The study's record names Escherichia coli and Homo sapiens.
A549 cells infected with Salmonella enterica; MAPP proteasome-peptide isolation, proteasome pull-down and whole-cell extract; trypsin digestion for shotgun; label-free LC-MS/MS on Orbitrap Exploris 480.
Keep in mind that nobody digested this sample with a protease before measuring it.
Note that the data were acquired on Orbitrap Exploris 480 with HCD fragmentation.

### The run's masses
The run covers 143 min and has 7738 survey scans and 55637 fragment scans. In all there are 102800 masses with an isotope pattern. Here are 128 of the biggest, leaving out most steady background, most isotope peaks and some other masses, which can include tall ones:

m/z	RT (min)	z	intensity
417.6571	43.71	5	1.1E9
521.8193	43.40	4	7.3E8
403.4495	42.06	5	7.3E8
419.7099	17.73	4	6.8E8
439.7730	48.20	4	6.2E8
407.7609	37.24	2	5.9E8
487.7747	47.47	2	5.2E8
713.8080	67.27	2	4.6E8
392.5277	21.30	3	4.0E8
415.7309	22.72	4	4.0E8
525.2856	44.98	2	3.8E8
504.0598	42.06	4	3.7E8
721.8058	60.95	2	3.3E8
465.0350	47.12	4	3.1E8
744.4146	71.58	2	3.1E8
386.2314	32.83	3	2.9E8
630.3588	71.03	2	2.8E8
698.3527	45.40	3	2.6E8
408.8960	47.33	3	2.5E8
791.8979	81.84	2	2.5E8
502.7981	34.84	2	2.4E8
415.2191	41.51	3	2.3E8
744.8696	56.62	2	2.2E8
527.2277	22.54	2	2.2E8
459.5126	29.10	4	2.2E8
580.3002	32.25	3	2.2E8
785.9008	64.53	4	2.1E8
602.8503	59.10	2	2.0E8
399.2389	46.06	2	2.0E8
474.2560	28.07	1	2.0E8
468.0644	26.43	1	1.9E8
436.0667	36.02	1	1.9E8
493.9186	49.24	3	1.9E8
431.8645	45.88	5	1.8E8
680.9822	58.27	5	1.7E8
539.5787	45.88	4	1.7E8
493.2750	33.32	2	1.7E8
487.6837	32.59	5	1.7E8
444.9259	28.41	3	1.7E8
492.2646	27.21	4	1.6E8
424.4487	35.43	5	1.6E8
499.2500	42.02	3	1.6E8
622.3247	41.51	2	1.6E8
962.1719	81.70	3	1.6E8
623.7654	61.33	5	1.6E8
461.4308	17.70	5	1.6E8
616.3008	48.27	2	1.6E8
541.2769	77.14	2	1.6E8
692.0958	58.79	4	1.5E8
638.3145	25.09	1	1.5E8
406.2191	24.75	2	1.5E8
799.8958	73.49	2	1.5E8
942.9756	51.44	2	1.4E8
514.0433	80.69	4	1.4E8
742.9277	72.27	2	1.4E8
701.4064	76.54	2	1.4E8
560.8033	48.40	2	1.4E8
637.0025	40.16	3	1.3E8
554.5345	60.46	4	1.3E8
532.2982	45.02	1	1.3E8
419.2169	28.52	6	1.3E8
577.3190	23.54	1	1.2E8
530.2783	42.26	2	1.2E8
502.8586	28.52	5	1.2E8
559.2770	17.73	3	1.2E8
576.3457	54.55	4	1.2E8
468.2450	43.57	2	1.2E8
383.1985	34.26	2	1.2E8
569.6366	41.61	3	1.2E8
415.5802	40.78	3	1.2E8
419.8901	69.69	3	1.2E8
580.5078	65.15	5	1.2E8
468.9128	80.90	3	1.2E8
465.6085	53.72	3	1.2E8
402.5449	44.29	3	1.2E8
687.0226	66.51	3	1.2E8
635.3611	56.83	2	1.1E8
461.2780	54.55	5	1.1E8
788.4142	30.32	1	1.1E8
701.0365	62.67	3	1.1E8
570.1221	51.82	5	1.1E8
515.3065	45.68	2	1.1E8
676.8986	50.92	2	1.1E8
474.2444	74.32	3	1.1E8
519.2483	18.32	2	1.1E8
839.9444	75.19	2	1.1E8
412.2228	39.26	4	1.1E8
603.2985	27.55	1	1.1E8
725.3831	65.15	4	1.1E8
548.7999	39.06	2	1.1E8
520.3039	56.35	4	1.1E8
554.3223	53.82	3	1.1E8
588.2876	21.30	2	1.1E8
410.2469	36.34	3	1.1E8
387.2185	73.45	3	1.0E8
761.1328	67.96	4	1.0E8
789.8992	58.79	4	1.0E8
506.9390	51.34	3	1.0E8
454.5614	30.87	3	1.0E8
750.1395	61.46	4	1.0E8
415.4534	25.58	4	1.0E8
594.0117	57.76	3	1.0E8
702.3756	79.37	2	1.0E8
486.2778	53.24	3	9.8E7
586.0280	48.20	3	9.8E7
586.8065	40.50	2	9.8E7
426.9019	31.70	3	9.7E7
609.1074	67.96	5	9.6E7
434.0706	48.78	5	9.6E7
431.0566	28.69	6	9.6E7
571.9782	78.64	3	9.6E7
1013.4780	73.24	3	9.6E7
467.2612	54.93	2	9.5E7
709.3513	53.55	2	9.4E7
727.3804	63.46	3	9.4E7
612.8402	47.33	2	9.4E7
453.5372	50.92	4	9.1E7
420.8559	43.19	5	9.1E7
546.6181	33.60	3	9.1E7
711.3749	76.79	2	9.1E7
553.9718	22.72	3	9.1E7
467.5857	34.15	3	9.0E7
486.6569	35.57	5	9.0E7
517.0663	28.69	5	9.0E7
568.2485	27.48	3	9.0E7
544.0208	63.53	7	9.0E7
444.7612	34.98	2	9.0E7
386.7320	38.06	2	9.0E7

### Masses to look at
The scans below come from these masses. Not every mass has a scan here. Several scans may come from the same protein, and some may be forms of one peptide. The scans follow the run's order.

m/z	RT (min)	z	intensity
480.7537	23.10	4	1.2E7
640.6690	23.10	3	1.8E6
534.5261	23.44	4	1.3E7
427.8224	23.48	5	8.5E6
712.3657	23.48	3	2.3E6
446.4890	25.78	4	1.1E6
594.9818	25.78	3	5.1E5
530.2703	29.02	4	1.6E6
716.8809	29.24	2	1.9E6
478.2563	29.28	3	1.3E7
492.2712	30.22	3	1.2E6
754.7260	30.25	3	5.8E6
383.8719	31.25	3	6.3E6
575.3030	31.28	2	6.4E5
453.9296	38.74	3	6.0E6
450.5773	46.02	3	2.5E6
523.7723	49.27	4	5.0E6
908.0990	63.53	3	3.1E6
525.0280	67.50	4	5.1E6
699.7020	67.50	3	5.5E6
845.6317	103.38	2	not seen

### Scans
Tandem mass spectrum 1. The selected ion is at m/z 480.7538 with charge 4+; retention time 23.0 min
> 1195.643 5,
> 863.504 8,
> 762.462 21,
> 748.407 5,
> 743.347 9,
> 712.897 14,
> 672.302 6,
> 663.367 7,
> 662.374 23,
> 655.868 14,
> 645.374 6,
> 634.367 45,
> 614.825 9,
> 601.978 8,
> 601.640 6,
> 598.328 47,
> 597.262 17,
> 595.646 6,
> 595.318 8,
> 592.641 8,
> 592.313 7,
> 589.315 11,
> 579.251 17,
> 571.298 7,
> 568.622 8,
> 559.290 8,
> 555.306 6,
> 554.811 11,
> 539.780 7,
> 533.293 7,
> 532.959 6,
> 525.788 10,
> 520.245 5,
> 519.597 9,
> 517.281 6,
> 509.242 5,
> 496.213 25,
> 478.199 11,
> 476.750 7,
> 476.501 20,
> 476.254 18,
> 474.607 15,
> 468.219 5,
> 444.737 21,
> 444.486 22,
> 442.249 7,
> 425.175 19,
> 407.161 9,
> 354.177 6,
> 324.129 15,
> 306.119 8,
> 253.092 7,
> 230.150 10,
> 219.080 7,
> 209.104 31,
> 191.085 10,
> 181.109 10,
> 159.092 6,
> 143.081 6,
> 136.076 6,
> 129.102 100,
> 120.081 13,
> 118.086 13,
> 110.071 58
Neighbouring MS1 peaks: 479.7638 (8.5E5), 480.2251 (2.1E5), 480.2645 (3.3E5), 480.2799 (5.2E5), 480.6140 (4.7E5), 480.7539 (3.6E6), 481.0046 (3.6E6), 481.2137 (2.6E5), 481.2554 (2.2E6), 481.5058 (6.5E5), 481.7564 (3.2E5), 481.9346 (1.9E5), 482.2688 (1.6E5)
Possible identities:
- HADTATKSGSTTKNRFVV - 0.99
Protein: Eukaryotic translation initiation factor 4E (EIF4E, P06730)
Matched peaks: imm(H) 110.07 | y1 118.09 | imm(F) 120.08 | a2 181.11 | b2 209.10 | TK internal 230.15 | b3-H2O 306.12 | b3 324.13 | b7-H2O++ 354.18 | b4-H2O 407.16 | b4 425.18 | a5 468.22 | precursor-H2O++++ 476.25 | precursor-NH3++++ 476.50 | precursor-NH3++++ 13C 476.75 | b5-H2O 478.20 | b5 496.21 | b15+++ 519.60 | b11-H2O++ 520.25 | y15+++ 532.96 | y15+++ 13C 533.29 | y10++ 554.81 | b16+++ 568.62 | y16+++ 571.30 | b6-H2O 579.25 | y11-H2O++ 589.32 | b6 597.26 | y11++ 598.33 | b17+++ 601.64 | b17+++ 13C 601.98 | y5 634.37 | y12++ 662.37 | y13++ 712.90 | y14++ 748.41 | y6 762.46 | y7 863.50 | y11 1195.64

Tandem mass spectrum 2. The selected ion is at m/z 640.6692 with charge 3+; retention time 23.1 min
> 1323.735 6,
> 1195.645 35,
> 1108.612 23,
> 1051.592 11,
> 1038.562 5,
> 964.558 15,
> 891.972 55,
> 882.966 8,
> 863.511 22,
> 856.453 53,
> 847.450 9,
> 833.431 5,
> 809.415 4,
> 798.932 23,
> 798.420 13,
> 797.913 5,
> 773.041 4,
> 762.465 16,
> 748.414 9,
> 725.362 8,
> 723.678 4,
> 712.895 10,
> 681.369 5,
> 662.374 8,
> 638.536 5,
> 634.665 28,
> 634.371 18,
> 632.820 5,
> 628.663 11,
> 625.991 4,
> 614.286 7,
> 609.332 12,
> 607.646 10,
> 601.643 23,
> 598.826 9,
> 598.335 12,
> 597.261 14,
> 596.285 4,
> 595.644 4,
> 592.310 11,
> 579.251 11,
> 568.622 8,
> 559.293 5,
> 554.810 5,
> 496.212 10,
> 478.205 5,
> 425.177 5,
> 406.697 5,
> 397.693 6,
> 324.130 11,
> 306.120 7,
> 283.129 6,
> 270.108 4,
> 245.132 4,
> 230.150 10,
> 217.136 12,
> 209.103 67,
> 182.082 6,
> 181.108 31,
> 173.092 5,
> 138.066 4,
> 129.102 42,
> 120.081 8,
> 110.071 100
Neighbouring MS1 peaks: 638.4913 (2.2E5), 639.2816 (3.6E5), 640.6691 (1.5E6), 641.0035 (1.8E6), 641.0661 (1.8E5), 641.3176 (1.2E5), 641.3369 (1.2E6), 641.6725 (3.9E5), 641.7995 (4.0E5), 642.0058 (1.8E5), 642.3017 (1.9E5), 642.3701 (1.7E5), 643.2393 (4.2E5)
Same neutral mass as scan 1, in a different charge state and at about the same time. Shared peaks include scan 1's y5, y6, y7, y10++, y11, y12++, y13++ and y14++.
Possible identities:
- HADTATKSGSTTKNRFVV - 0.99
Protein: Eukaryotic translation initiation factor 4E (EIF4E, P06730)
Matched peaks: imm(H) 110.07 | imm(F) 120.08 | TA internal 173.09 | a2 181.11 | b2 209.10 | TK internal 230.15 | b3-H2O 306.12 | b3 324.13 | b8-H2O++ 397.69 | b8++ 406.70 | b4 425.18 | b5-H2O 478.21 | b5 496.21 | y10++ 554.81 | b6-H2O 579.25 | b6 597.26 | y5 634.37 | precursor-H2O+++ 634.67 | y12++ 662.37 | y13++ 712.90 | b7 725.36 | y14++ 748.41 | y6 762.47 | y15++ 798.93 | y16-H2O++ 847.45 | y16++ 856.45 | y7 863.51 | y17-H2O++ 882.97 | y17++ 891.97 | y8 964.56 | y9 1051.59 | y10 1108.61 | y11 1195.65 | y12 1323.74

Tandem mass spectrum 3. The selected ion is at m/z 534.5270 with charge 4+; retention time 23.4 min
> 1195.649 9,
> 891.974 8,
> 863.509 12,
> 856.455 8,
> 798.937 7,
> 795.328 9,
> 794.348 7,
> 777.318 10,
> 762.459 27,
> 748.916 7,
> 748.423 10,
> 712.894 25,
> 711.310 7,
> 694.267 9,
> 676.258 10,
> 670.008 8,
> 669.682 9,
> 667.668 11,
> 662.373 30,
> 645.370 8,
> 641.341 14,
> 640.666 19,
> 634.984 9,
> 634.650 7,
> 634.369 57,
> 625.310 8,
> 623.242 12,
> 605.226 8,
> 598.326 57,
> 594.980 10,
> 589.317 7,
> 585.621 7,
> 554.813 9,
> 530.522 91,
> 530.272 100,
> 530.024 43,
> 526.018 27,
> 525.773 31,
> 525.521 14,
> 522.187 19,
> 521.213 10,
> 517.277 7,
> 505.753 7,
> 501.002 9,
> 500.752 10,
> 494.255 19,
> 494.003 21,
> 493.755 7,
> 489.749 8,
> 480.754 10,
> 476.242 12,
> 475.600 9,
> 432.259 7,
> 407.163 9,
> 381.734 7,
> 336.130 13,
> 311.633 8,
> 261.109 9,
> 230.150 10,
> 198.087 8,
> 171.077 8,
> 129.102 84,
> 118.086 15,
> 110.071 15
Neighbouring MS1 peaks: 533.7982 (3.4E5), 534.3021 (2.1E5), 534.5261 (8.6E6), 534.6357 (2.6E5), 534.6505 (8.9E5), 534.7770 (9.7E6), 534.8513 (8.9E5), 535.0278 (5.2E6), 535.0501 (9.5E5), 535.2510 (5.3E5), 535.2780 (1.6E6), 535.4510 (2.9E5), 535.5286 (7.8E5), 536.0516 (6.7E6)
Against scan 1, this peptide measures about 215.09 Da heavier. Recurring here: that scan's y6, y7, y10++, y11, y11++, y12++, y13++ and y14++. Shifted by that mass: scan 1's b5 to 711.31 (b7 here).
Possible identities:
- QSHADTATKSGSTTKNRFVV - 0.99
Protein: Eukaryotic translation initiation factor 4E (EIF4E, P06730)
Matched peaks: imm(H) 110.07 | y1 118.09 | b2-H2O 198.09 | TK internal 230.15 | b5-H2O++ 261.11 | b6-H2O++ 311.63 | b3-NH3 336.13 | y6++ 381.73 | b4-NH3 407.16 | y7++ 432.26 | y13+++ 475.60 | y18++++ 480.75 | b5-H2O 521.21 | b5-NH3 522.19 | precursor-H2O++++ 530.02 | precursor-NH3++++ 530.27 | precursor-NH3++++ 13C 530.52 | y10++ 554.81 | y11-H2O++ 589.32 | y17+++ 594.98 | y11++ 598.33 | b6-NH3 623.24 | y5 634.37 | y18+++ 640.67 | y12++ 662.37 | y19+++ 669.68 | b7-NH3 694.27 | b7 711.31 | y13++ 712.89 | y14++ 748.42 | y6 762.46 | b8-H2O 794.35 | b8-NH3 795.33 | y15++ 798.94 | y16++ 856.46 | y7 863.51 | y17++ 891.97 | y11 1195.65

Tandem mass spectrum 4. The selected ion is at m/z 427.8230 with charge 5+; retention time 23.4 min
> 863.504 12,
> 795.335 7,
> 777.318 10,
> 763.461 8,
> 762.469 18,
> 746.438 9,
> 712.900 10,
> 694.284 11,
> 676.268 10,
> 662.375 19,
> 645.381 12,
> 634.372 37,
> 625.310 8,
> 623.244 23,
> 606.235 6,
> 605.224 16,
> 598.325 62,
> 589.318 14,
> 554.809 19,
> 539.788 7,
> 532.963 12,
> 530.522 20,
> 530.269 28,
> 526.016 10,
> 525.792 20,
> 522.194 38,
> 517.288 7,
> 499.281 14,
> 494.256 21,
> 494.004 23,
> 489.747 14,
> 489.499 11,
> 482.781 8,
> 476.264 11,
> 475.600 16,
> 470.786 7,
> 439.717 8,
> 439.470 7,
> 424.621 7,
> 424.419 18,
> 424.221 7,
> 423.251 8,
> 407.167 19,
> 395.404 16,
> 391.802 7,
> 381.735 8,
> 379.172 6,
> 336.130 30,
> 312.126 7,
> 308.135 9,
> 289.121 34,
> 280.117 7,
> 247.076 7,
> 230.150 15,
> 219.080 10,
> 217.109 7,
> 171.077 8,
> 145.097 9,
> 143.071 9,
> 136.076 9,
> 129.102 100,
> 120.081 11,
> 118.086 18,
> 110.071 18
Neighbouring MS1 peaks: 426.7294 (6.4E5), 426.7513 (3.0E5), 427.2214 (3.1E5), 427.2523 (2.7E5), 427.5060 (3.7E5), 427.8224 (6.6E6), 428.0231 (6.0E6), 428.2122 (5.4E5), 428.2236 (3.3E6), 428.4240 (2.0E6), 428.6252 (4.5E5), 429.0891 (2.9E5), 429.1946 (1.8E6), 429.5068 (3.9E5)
Same neutral mass as scan 3, at another charge and at about the same time. Shared peaks include that scan's y6, y6++, y7, y10++, y11++, y12++, y13++ and y13+++.
Possible identities:
- QSHADTATKSGSTTKNRFVV - 0.99
Protein: Eukaryotic translation initiation factor 4E (EIF4E, P06730)
Matched peaks: imm(H) 110.07 | y1 118.09 | imm(F) 120.08 | TK internal 230.15 | b6-NH3++ 312.13 | b3-NH3 336.13 | y6++ 381.74 | b4-NH3 407.17 | y7-H2O++ 423.25 | precursor-H2O^5 424.22 | precursor-NH3^5 424.42 | precursor-NH3^5 13C 424.62 | y13+++ 475.60 | y8++ 482.78 | y14+++ 499.28 | y9-H2O++ 517.29 | b5-NH3 522.19 | y15+++ 532.96 | y10++ 554.81 | y11-H2O++ 589.32 | y11++ 598.33 | b6-NH3 623.24 | y5 634.37 | y12++ 662.38 | b7-NH3 694.28 | y13++ 712.90 | y6 762.47 | b8-NH3 795.34 | y7 863.50

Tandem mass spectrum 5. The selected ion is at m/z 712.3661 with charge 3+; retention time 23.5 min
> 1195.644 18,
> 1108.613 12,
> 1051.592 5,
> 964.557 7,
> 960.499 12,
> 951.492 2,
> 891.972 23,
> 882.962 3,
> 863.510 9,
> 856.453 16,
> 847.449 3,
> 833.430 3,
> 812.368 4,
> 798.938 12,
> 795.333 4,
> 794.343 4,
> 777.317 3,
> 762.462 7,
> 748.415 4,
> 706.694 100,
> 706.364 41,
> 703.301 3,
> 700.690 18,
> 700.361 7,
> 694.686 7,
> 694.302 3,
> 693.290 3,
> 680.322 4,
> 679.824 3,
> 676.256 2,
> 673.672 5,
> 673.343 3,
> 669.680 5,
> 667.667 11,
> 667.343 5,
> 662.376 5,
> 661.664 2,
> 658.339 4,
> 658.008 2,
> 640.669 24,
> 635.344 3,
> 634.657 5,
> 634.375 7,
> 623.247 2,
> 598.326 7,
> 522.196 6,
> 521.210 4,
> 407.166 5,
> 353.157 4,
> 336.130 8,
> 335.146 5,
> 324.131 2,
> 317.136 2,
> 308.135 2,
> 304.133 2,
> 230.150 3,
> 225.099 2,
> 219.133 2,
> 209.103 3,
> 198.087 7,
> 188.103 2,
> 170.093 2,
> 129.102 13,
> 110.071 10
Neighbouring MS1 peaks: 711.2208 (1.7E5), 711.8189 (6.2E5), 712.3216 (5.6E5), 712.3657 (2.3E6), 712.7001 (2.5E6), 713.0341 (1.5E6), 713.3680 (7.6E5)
Same neutral mass as scan 4, in a different charge state and at about the same time. Recurring here: that scan's y6, y7, y11++ and y12++.
Possible identities:
- QSHADTATKSGSTTKNRFVV - 0.99
Protein: Eukaryotic translation initiation factor 4E (EIF4E, P06730)
Matched peaks: imm(H) 110.07 | a2 188.10 | b2-H2O 198.09 | HA internal 209.10 | SH internal 225.10 | TK internal 230.15 | HAD internal 324.13 | b3-H2O 335.15 | b3-NH3 336.13 | b3 353.16 | b4-NH3 407.17 | b5-H2O 521.21 | b5-NH3 522.20 | y11++ 598.33 | b6-NH3 623.25 | y18+++ 640.67 | y12++ 662.38 | y19+++ 669.68 | b7-H2O 693.29 | precursor-H2O+++ 706.36 | precursor-NH3+++ 706.69 | y14++ 748.42 | y6 762.46 | b8-H2O 794.34 | b8-NH3 795.33 | y15++ 798.94 | y16-H2O++ 847.45 | y16++ 856.45 | y7 863.51 | y17-H2O++ 882.96 | y17++ 891.97 | y18-H2O++ 951.49 | y18++ 960.50 | y8 964.56 | y9 1051.59 | y10 1108.61 | y11 1195.64

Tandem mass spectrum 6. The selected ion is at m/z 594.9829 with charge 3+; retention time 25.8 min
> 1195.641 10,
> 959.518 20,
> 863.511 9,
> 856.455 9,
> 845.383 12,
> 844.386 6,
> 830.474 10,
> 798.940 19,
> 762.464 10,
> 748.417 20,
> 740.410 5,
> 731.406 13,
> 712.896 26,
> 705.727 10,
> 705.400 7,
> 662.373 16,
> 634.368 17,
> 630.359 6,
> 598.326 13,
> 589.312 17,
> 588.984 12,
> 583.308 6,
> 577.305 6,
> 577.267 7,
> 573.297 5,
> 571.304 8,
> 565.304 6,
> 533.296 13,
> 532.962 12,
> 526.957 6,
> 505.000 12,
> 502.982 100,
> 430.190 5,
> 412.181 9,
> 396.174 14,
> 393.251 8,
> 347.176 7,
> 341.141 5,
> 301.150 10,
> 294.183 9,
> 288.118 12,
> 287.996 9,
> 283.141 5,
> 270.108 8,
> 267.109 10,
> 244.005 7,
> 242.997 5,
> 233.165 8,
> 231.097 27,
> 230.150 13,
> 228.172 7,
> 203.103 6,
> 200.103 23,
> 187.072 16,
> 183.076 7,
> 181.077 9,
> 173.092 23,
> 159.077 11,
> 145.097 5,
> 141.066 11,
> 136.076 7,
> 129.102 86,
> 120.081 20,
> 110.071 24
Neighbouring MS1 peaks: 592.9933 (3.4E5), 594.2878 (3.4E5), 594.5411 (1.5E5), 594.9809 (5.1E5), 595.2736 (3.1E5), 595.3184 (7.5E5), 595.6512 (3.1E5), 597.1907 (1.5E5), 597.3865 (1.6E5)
Against scan 2, the neutral mass is about 137.06 Da lighter. The peaks in common include scan 2's y6, y7, y11, y12++, y13++, y14++, y15++ and y16++. Moved by the same mass: that scan's b3 to 187.07 (b2 here), b4 to 288.12 (b3 here).
Possible identities:
- ADTATKSGSTTKNRFVV - 0.99
Protein: Eukaryotic translation initiation factor 4E (EIF4E, P06730)
Matched peaks: imm(F) 120.08 | a2 159.08 | b2 187.07 | b3-H2O 270.11 | b3 288.12 | y15+++ 532.96 | y15+++ 13C 533.30 | y16+++ 571.30 | precursor-H2O+++ 588.98 | precursor-NH3+++ 589.31 | y11++ 598.33 | y5 634.37 | y12++ 662.37 | y13++ 712.90 | y14++ 748.42 | y6 762.46 | y15++ 798.94 | y16++ 856.46 | y7 863.51 | y11 1195.64

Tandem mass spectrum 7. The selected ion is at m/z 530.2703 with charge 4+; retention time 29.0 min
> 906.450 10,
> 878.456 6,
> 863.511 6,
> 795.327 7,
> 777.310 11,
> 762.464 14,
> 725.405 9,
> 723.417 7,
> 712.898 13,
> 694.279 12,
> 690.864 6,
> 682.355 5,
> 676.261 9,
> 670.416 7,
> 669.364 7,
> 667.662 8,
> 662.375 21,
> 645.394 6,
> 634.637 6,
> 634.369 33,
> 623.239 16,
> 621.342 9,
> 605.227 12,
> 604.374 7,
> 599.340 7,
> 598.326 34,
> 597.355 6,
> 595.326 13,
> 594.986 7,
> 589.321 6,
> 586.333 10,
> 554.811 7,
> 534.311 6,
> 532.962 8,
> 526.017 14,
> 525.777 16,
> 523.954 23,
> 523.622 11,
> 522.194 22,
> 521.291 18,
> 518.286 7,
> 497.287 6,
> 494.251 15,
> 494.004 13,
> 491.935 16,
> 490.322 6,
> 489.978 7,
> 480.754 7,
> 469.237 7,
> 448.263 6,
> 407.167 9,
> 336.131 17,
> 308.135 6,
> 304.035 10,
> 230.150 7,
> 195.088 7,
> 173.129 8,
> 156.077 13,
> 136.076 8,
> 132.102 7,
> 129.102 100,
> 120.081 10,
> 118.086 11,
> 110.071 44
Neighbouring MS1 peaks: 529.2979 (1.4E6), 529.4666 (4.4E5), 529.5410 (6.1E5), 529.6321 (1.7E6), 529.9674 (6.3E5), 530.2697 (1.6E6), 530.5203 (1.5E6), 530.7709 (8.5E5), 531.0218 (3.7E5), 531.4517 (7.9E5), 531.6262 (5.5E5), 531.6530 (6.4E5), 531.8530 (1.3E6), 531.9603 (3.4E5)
Against scan 5, the neutral mass is about 17.02 Da lighter. Shared peaks include scan 5's y6, y7, y11++ and y12++. Shifted by that mass: scan 5's b3 to 336.13.
Possible identities:
- [Gln->pyro-Glu]-QSHADTATKSGSTTKNRFVV - 0.99
Protein: Eukaryotic translation initiation factor 4E (EIF4E, P06730)
Matched peaks: imm(H) 110.07 | y1 118.09 | imm(F) 120.08 | TK internal 230.15 | a3 308.14 | b3 336.13 | b4 407.17 | y18++++ 480.75 | b5 522.19 | precursor-NH3++++ 526.02 | y15+++ 532.96 | y10++ 554.81 | y11-H2O++ 589.32 | y17+++ 594.99 | y17+++ 13C 595.33 | y11++ 598.33 | b6-H2O 605.23 | b6 623.24 | y5 634.37 | b18+++ 634.64 | y12++ 662.38 | b19+++ 667.66 | b7 694.28 | y13++ 712.90 | y6 762.46 | b8-H2O 777.31 | b8 795.33 | y7 863.51

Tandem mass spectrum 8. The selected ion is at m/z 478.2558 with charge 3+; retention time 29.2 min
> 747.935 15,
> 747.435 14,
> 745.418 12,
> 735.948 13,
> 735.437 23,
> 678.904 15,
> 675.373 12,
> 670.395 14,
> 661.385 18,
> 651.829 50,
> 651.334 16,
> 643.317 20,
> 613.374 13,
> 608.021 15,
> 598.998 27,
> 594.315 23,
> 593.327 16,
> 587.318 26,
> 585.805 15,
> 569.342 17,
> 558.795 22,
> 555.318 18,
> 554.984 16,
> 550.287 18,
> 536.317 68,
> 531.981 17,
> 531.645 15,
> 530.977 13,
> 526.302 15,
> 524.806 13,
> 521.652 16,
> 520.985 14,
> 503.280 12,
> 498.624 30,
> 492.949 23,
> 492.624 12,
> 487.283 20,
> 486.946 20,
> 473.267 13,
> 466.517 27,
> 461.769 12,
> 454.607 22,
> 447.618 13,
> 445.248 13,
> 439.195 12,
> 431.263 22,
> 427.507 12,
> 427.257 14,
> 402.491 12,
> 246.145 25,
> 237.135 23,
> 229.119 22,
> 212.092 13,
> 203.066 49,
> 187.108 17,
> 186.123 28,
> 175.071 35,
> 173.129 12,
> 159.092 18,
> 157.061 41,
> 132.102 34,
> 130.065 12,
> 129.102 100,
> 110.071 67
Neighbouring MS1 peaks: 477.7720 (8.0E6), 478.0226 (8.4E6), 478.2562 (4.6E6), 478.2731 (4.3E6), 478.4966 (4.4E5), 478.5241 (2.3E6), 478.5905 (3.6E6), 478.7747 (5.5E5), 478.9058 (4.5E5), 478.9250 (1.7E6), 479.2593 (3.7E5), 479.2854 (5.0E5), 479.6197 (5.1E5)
Possible identities:
- KNDKSKTWQANL - 0.90
Protein: Eukaryotic translation initiation factor 4E (EIF4E, P06730)
Matched peaks: y1 132.10 | imm(W) 159.09 | y2-NH3 229.12 | y2 246.15 | y4 445.25 | b9-NH3++ 550.29 | b9++ 558.80 | b10-NH3++ 585.81 | b10++ 594.32 | b11++ 651.33

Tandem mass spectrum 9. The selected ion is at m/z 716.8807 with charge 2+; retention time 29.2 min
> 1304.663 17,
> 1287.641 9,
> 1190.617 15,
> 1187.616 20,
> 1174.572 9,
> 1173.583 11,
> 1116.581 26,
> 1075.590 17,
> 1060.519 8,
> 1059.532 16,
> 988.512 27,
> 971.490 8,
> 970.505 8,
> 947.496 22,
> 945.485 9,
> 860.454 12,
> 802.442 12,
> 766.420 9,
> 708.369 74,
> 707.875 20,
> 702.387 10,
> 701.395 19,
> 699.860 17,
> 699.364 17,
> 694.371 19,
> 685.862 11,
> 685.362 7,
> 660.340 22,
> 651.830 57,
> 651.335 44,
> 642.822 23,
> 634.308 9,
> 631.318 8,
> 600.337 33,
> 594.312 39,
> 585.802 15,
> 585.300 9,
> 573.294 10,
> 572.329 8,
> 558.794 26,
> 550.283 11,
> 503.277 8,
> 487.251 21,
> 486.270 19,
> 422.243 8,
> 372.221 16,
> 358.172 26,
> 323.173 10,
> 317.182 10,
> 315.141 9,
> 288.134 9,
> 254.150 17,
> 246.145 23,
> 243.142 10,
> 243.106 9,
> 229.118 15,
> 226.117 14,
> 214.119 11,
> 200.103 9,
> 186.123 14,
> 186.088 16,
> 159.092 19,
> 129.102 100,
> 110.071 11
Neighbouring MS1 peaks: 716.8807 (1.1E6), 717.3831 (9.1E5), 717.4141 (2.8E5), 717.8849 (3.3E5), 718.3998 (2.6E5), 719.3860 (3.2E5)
Same neutral mass as scan 8, at another charge and at about the same time. The peaks in common include that scan's b9++, b10++, b11++ and y2.
Possible identities:
- KNDKSKTWQANL - 0.99
Protein: Eukaryotic translation initiation factor 4E (EIF4E, P06730)
Matched peaks: imm(W) 159.09 | AN internal 186.09 | QA internal 200.10 | b2-NH3 226.12 | y2-NH3 229.12 | y2 246.15 | TW internal 288.13 | y3 317.18 | b3 358.17 | b4 486.27 | b9-NH3++ 550.28 | b9++ 558.79 | b5 573.29 | b10-NH3++ 585.80 | b10++ 594.31 | y5 631.32 | b11-NH3++ 642.82 | b11++ 651.34 | b6 701.40 | precursor-H2O++ 707.88 | precursor-NH3++ 708.37 | b7 802.44 | y8 947.50 | b8-H2O 970.51 | b8-NH3 971.49 | b8 988.51 | y9 1075.59 | b9 1116.58 | y10-NH3 1173.58 | b10 1187.62 | y10 1190.62 | y11-NH3 1287.64 | y11 1304.66

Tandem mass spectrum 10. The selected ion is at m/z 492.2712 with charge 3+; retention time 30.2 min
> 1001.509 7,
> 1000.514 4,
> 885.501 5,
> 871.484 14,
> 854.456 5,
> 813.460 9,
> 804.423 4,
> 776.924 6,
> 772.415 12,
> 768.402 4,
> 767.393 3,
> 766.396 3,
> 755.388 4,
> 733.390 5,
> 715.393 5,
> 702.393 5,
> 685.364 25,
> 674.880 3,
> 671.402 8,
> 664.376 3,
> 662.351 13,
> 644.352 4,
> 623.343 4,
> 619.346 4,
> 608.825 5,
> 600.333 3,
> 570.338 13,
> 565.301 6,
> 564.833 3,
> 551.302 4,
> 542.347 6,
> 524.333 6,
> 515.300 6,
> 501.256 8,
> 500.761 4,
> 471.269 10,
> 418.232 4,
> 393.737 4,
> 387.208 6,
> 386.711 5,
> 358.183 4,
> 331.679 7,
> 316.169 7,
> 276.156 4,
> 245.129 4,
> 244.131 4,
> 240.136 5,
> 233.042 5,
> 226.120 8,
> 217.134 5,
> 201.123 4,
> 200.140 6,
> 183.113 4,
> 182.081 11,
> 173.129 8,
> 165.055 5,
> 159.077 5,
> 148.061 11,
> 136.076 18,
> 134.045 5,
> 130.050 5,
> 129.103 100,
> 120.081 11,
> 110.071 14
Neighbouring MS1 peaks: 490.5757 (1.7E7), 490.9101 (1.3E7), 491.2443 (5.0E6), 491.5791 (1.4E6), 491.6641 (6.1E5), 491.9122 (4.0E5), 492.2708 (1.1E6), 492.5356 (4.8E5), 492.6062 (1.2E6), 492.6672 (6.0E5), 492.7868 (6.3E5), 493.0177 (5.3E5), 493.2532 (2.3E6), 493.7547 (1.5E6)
Possible identities:
- RNSLVDKPFAAKE - 0.99
Protein: Four and a half LIM domains protein 2 (FHL2, Q14192)
Matched peaks: imm(F) 120.08 | y1-H2O 130.05 | y1 148.06 | y2 276.16 | PFA internal 316.17 | y6++ 331.68 | b3 358.18 | y4 418.23 | b4 471.27 | PFAAK internal 515.30 | y5 565.30 | b5 570.34 | b11++ 600.33 | y6 662.35 | b12++ 664.38 | b6 685.36 | b7 813.46

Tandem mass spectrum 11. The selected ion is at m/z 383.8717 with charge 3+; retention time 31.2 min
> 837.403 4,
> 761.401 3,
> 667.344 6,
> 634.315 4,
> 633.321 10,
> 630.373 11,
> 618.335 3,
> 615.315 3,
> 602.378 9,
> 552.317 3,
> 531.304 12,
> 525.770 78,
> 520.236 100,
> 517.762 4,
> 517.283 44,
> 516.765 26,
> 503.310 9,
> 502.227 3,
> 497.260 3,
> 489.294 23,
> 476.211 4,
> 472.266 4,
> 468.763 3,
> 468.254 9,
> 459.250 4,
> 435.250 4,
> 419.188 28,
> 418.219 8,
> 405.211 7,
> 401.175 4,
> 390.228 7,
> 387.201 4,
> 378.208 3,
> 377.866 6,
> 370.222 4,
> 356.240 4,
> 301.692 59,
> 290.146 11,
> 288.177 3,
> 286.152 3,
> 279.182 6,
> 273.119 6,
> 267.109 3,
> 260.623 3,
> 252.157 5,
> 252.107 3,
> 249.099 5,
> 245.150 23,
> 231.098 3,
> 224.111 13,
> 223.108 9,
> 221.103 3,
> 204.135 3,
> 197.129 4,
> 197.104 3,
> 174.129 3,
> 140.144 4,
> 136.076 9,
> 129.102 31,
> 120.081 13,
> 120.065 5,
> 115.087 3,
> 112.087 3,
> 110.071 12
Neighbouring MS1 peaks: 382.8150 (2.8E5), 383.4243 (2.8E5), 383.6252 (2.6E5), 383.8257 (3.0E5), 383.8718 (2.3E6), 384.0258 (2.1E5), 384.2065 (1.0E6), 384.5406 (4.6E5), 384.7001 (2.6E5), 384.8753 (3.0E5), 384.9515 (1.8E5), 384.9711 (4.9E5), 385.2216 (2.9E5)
Possible identities:
- VGRGFLTERD - 0.99
Protein: Four and a half LIM domains protein 2 (FHL2, Q14192)
Matched peaks: imm(R-NH3) 112.09 | imm(F) 120.08 | a2 129.10 | TE internal 231.10 | y4-NH3++ 252.11 | y4++ 260.62 | y2-NH3 273.12 | ER internal 286.15 | y2 290.15 | b4 370.22 | precursor-H2O+++ 377.87 | TER internal 387.20 | y3-H2O 401.18 | GRGF internal 418.22 | y3 419.19 | a5 489.29 | y8++ 497.26 | y4-H2O 502.23 | y9-H2O++ 516.77 | b5 517.28 | y4 520.24 | y9++ 525.77 | a6 602.38 | y5-H2O 615.32 | b6 630.37 | y5 633.32 | y7 837.40

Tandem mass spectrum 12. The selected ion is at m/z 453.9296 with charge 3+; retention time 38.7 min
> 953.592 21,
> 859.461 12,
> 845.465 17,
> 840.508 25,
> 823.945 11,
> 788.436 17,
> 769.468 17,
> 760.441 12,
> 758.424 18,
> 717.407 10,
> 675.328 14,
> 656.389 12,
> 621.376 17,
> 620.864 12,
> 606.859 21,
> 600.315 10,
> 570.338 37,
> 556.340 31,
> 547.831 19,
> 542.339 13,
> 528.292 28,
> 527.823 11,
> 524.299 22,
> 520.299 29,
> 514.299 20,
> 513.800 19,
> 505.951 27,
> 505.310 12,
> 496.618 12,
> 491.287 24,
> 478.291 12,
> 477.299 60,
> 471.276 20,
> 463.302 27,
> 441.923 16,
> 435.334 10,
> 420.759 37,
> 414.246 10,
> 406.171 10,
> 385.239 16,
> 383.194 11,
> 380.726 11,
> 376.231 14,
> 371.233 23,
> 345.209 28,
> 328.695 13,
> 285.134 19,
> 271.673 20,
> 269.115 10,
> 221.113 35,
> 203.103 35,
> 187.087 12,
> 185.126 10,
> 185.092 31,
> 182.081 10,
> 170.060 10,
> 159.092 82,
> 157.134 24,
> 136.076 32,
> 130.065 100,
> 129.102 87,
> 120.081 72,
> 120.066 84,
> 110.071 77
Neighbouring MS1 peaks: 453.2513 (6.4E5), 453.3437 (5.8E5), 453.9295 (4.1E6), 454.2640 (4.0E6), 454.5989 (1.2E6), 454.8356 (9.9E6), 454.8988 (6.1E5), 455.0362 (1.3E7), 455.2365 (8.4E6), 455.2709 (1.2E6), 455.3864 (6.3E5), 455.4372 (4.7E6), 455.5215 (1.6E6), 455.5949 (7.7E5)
Possible identities:
- RAKGDKIAIWTT - 0.99
Protein: Eukaryotic translation initiation factor 4E (EIF4E, P06730)
Matched peaks: y1 120.07 | imm(W) 159.09 | y2-H2O 203.10 | y2 221.11 | b6++ 328.70 | b7-H2O++ 376.23 | b7++ 385.24 | b8++ 420.76 | b9++ 477.30 | b5 528.29 | b10++ 570.34 | b11++ 620.86 | b6 656.39 | b7 769.47 | b8 840.51 | b9 953.59

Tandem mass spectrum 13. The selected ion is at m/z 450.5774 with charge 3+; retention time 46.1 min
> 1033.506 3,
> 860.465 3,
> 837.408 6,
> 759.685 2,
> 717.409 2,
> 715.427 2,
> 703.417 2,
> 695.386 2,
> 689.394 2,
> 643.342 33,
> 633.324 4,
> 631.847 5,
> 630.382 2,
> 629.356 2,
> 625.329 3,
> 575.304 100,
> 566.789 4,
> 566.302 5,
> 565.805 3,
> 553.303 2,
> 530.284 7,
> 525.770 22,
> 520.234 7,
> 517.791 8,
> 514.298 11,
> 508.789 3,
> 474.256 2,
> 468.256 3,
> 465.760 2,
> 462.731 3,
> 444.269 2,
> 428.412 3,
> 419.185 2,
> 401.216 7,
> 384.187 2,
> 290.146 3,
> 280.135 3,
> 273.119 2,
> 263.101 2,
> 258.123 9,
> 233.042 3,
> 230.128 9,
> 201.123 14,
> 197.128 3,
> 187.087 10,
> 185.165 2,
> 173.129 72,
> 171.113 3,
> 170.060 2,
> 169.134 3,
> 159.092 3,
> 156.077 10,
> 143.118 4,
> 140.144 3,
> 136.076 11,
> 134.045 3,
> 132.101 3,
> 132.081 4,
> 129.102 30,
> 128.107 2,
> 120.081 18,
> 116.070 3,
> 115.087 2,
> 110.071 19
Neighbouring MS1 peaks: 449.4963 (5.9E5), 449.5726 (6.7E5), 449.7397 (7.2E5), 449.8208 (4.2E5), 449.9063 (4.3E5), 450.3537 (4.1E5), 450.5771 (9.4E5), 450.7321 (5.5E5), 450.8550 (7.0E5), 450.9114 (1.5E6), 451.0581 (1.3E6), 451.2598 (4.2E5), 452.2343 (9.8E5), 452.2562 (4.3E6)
Against scan 11, this peptide measures about 200.12 Da heavier. Shared peaks include that scan's y2, y3, y4, y5, y7 and y9++. Moved by the same mass: that scan's b5 to 717.41 (b7 here).
Possible identities:
- SLVGRGFLTERD - 0.99
Protein: Four and a half LIM domains protein 2 (FHL2, Q14192)
Matched peaks: imm(F) 120.08 | y1 134.05 | a2 173.13 | b2 201.12 | y2-NH3 273.12 | y2 290.15 | y3 419.19 | y4 520.23 | y9++ 525.77 | y10-H2O++ 566.30 | y10-NH3++ 566.79 | y10++ 575.30 | y11++ 631.85 | y5 633.32 | b7 717.41 | y7 837.41 | y9-NH3 1033.51

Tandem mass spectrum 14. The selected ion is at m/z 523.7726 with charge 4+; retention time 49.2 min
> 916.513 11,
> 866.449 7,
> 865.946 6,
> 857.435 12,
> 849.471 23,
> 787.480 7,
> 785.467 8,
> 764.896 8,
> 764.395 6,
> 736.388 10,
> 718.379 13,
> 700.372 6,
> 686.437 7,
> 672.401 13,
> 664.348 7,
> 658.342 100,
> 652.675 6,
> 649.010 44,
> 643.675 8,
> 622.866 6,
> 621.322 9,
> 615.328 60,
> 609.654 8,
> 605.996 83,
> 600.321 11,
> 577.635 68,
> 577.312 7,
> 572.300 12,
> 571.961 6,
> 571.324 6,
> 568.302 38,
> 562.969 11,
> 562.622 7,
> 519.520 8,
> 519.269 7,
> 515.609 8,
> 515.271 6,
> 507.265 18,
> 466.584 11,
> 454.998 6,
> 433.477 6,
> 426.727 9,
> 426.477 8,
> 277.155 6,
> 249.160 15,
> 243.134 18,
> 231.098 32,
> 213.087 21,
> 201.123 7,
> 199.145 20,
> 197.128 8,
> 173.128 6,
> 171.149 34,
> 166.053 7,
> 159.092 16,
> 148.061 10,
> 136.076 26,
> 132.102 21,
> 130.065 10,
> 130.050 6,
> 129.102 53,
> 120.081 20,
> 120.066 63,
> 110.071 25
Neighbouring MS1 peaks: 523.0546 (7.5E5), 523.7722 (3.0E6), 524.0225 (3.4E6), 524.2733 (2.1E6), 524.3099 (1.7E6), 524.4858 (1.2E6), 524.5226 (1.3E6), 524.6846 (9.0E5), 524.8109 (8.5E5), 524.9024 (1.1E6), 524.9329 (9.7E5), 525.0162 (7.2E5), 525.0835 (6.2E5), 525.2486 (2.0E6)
Possible identities:
- NKQQRRSDLDRFWLET - 0.90
Protein: Eukaryotic translation initiation factor 4E (EIF4E, P06730)
Matched peaks: y1 120.07 | imm(F) 120.08 | imm(W) 159.09 | y2-H2O 231.10 | b11+++ 466.58 | b8++ 507.27 | RRSD internal 515.27 | b12+++ 515.61 | precursor-H2O++++ 519.27 | precursor-NH3++++ 519.52 | b13+++ 577.64 | b14+++ 615.33 | b10++ 621.32 | b15+++ 658.34 | b12-NH3++ 764.40 | b12-NH3++ 13C 764.90 | b13-NH3++ 857.44 | b13++ 865.95 | b13++ 13C 866.45

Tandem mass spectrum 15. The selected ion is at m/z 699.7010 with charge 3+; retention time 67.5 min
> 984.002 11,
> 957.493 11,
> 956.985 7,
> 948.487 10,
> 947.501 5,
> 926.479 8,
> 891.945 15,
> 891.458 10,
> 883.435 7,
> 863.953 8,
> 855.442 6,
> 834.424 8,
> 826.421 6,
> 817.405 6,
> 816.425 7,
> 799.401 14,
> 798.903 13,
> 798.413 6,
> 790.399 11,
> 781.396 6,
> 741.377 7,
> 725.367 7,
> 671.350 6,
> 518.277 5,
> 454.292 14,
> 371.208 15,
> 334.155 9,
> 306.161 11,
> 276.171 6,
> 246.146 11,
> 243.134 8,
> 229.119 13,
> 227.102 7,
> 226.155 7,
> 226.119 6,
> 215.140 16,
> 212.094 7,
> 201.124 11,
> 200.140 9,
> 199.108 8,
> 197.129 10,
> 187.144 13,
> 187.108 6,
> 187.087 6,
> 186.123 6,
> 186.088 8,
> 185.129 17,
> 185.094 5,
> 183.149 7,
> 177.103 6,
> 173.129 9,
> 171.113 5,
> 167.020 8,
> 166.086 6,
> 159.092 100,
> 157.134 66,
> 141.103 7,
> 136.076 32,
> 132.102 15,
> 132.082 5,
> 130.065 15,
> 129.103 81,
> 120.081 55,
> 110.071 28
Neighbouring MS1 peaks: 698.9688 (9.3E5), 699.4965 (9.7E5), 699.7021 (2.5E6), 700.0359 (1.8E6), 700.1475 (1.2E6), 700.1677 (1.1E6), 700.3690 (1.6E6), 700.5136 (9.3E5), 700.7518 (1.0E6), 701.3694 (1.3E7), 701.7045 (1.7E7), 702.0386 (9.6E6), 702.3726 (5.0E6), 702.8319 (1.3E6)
Compared with scan 9, the neutral mass is about 664.33 Da heavier. Recurring here: scan 9's y2 and y8. Moved by the same mass, divided by the ion's charge: that scan's b10++ to 926.48 (b15++ here).
Possible identities:
- ALWFFKNDKSKTWQANL - 0.90
Protein: Eukaryotic translation initiation factor 4E (EIF4E, P06730)
Matched peaks: imm(F) 120.08 | y1 132.10 | a2 157.13 | imm(W) 159.09 | b2 185.13 | AN internal 186.09 | y2-NH3 229.12 | y2 246.15 | FK internal 276.17 | WF-CO internal 306.16 | WF internal 334.16 | b3 371.21 | b4 518.28 | y14-NH3++ 855.44 | y14++ 863.95 | b15++ 926.48 | y8 947.50 | y15-NH3++ 948.49 | y15++ 956.99 | y15++ 13C 957.49

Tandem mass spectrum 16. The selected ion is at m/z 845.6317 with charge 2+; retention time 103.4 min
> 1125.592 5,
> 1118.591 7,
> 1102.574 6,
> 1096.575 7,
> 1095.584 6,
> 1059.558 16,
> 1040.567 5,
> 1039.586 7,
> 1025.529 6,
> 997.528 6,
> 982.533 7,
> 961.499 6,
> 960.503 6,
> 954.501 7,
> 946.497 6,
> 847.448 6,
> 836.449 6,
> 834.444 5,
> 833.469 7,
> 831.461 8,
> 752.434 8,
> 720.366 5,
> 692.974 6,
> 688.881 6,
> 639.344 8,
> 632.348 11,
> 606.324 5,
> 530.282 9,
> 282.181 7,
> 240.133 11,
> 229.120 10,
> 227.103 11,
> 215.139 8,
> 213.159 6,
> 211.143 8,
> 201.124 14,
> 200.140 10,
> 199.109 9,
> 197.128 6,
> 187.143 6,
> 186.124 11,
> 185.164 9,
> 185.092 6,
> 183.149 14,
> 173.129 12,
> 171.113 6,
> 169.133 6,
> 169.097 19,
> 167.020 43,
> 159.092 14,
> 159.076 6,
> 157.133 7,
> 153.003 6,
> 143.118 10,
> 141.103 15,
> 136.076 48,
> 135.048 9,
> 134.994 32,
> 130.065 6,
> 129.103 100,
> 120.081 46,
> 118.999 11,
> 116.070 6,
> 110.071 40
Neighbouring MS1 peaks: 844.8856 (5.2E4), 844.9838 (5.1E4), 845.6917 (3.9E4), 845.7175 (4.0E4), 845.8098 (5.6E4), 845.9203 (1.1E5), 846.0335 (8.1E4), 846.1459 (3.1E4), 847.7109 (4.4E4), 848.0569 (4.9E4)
Possible identities: unidentified

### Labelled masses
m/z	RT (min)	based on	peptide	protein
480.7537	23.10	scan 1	HADTATKSGSTTKNRFVV	EIF4E
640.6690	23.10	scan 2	HADTATKSGSTTKNRFVV	EIF4E
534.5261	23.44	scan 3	QSHADTATKSGSTTKNRFVV	EIF4E
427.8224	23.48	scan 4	QSHADTATKSGSTTKNRFVV	EIF4E
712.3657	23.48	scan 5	QSHADTATKSGSTTKNRFVV	EIF4E
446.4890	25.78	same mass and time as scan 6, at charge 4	ADTATKSGSTTKNRFVV	EIF4E
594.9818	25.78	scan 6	ADTATKSGSTTKNRFVV	EIF4E
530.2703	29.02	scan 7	[Gln->pyro-Glu]-QSHADTATKSGSTTKNRFVV	EIF4E
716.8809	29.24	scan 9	KNDKSKTWQANL	EIF4E
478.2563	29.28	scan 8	KNDKSKTWQANL	EIF4E
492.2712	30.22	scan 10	RNSLVDKPFAAKE	FHL2
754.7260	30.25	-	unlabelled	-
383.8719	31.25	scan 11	VGRGFLTERD	FHL2
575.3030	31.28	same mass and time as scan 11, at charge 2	VGRGFLTERD	FHL2
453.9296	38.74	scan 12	RAKGDKIAIWTT	EIF4E
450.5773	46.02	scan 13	SLVGRGFLTERD	FHL2
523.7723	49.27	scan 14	NKQQRRSDLDRFWLET	EIF4E
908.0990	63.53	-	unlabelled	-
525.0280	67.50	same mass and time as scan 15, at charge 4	ALWFFKNDKSKTWQANL	EIF4E
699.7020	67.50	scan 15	ALWFFKNDKSKTWQANL	EIF4E
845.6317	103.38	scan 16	unlabelled	-

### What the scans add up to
- Scans 1, 2, 3, 4, 5, 6, 7, 8, 9, 12, 14 and 15: 7 peptides of Eukaryotic translation initiation factor 4E (EIF4E, P06730). These scans cover residues 44-60, 118-133, 157-168 and 198-217 of its 217 residues.
- Scans 10, 11 and 13: 3 peptides of Four and a half LIM domains protein 2 (FHL2, Q14192). These scans cover residues 72-84 and 257-268 of its 279 residues.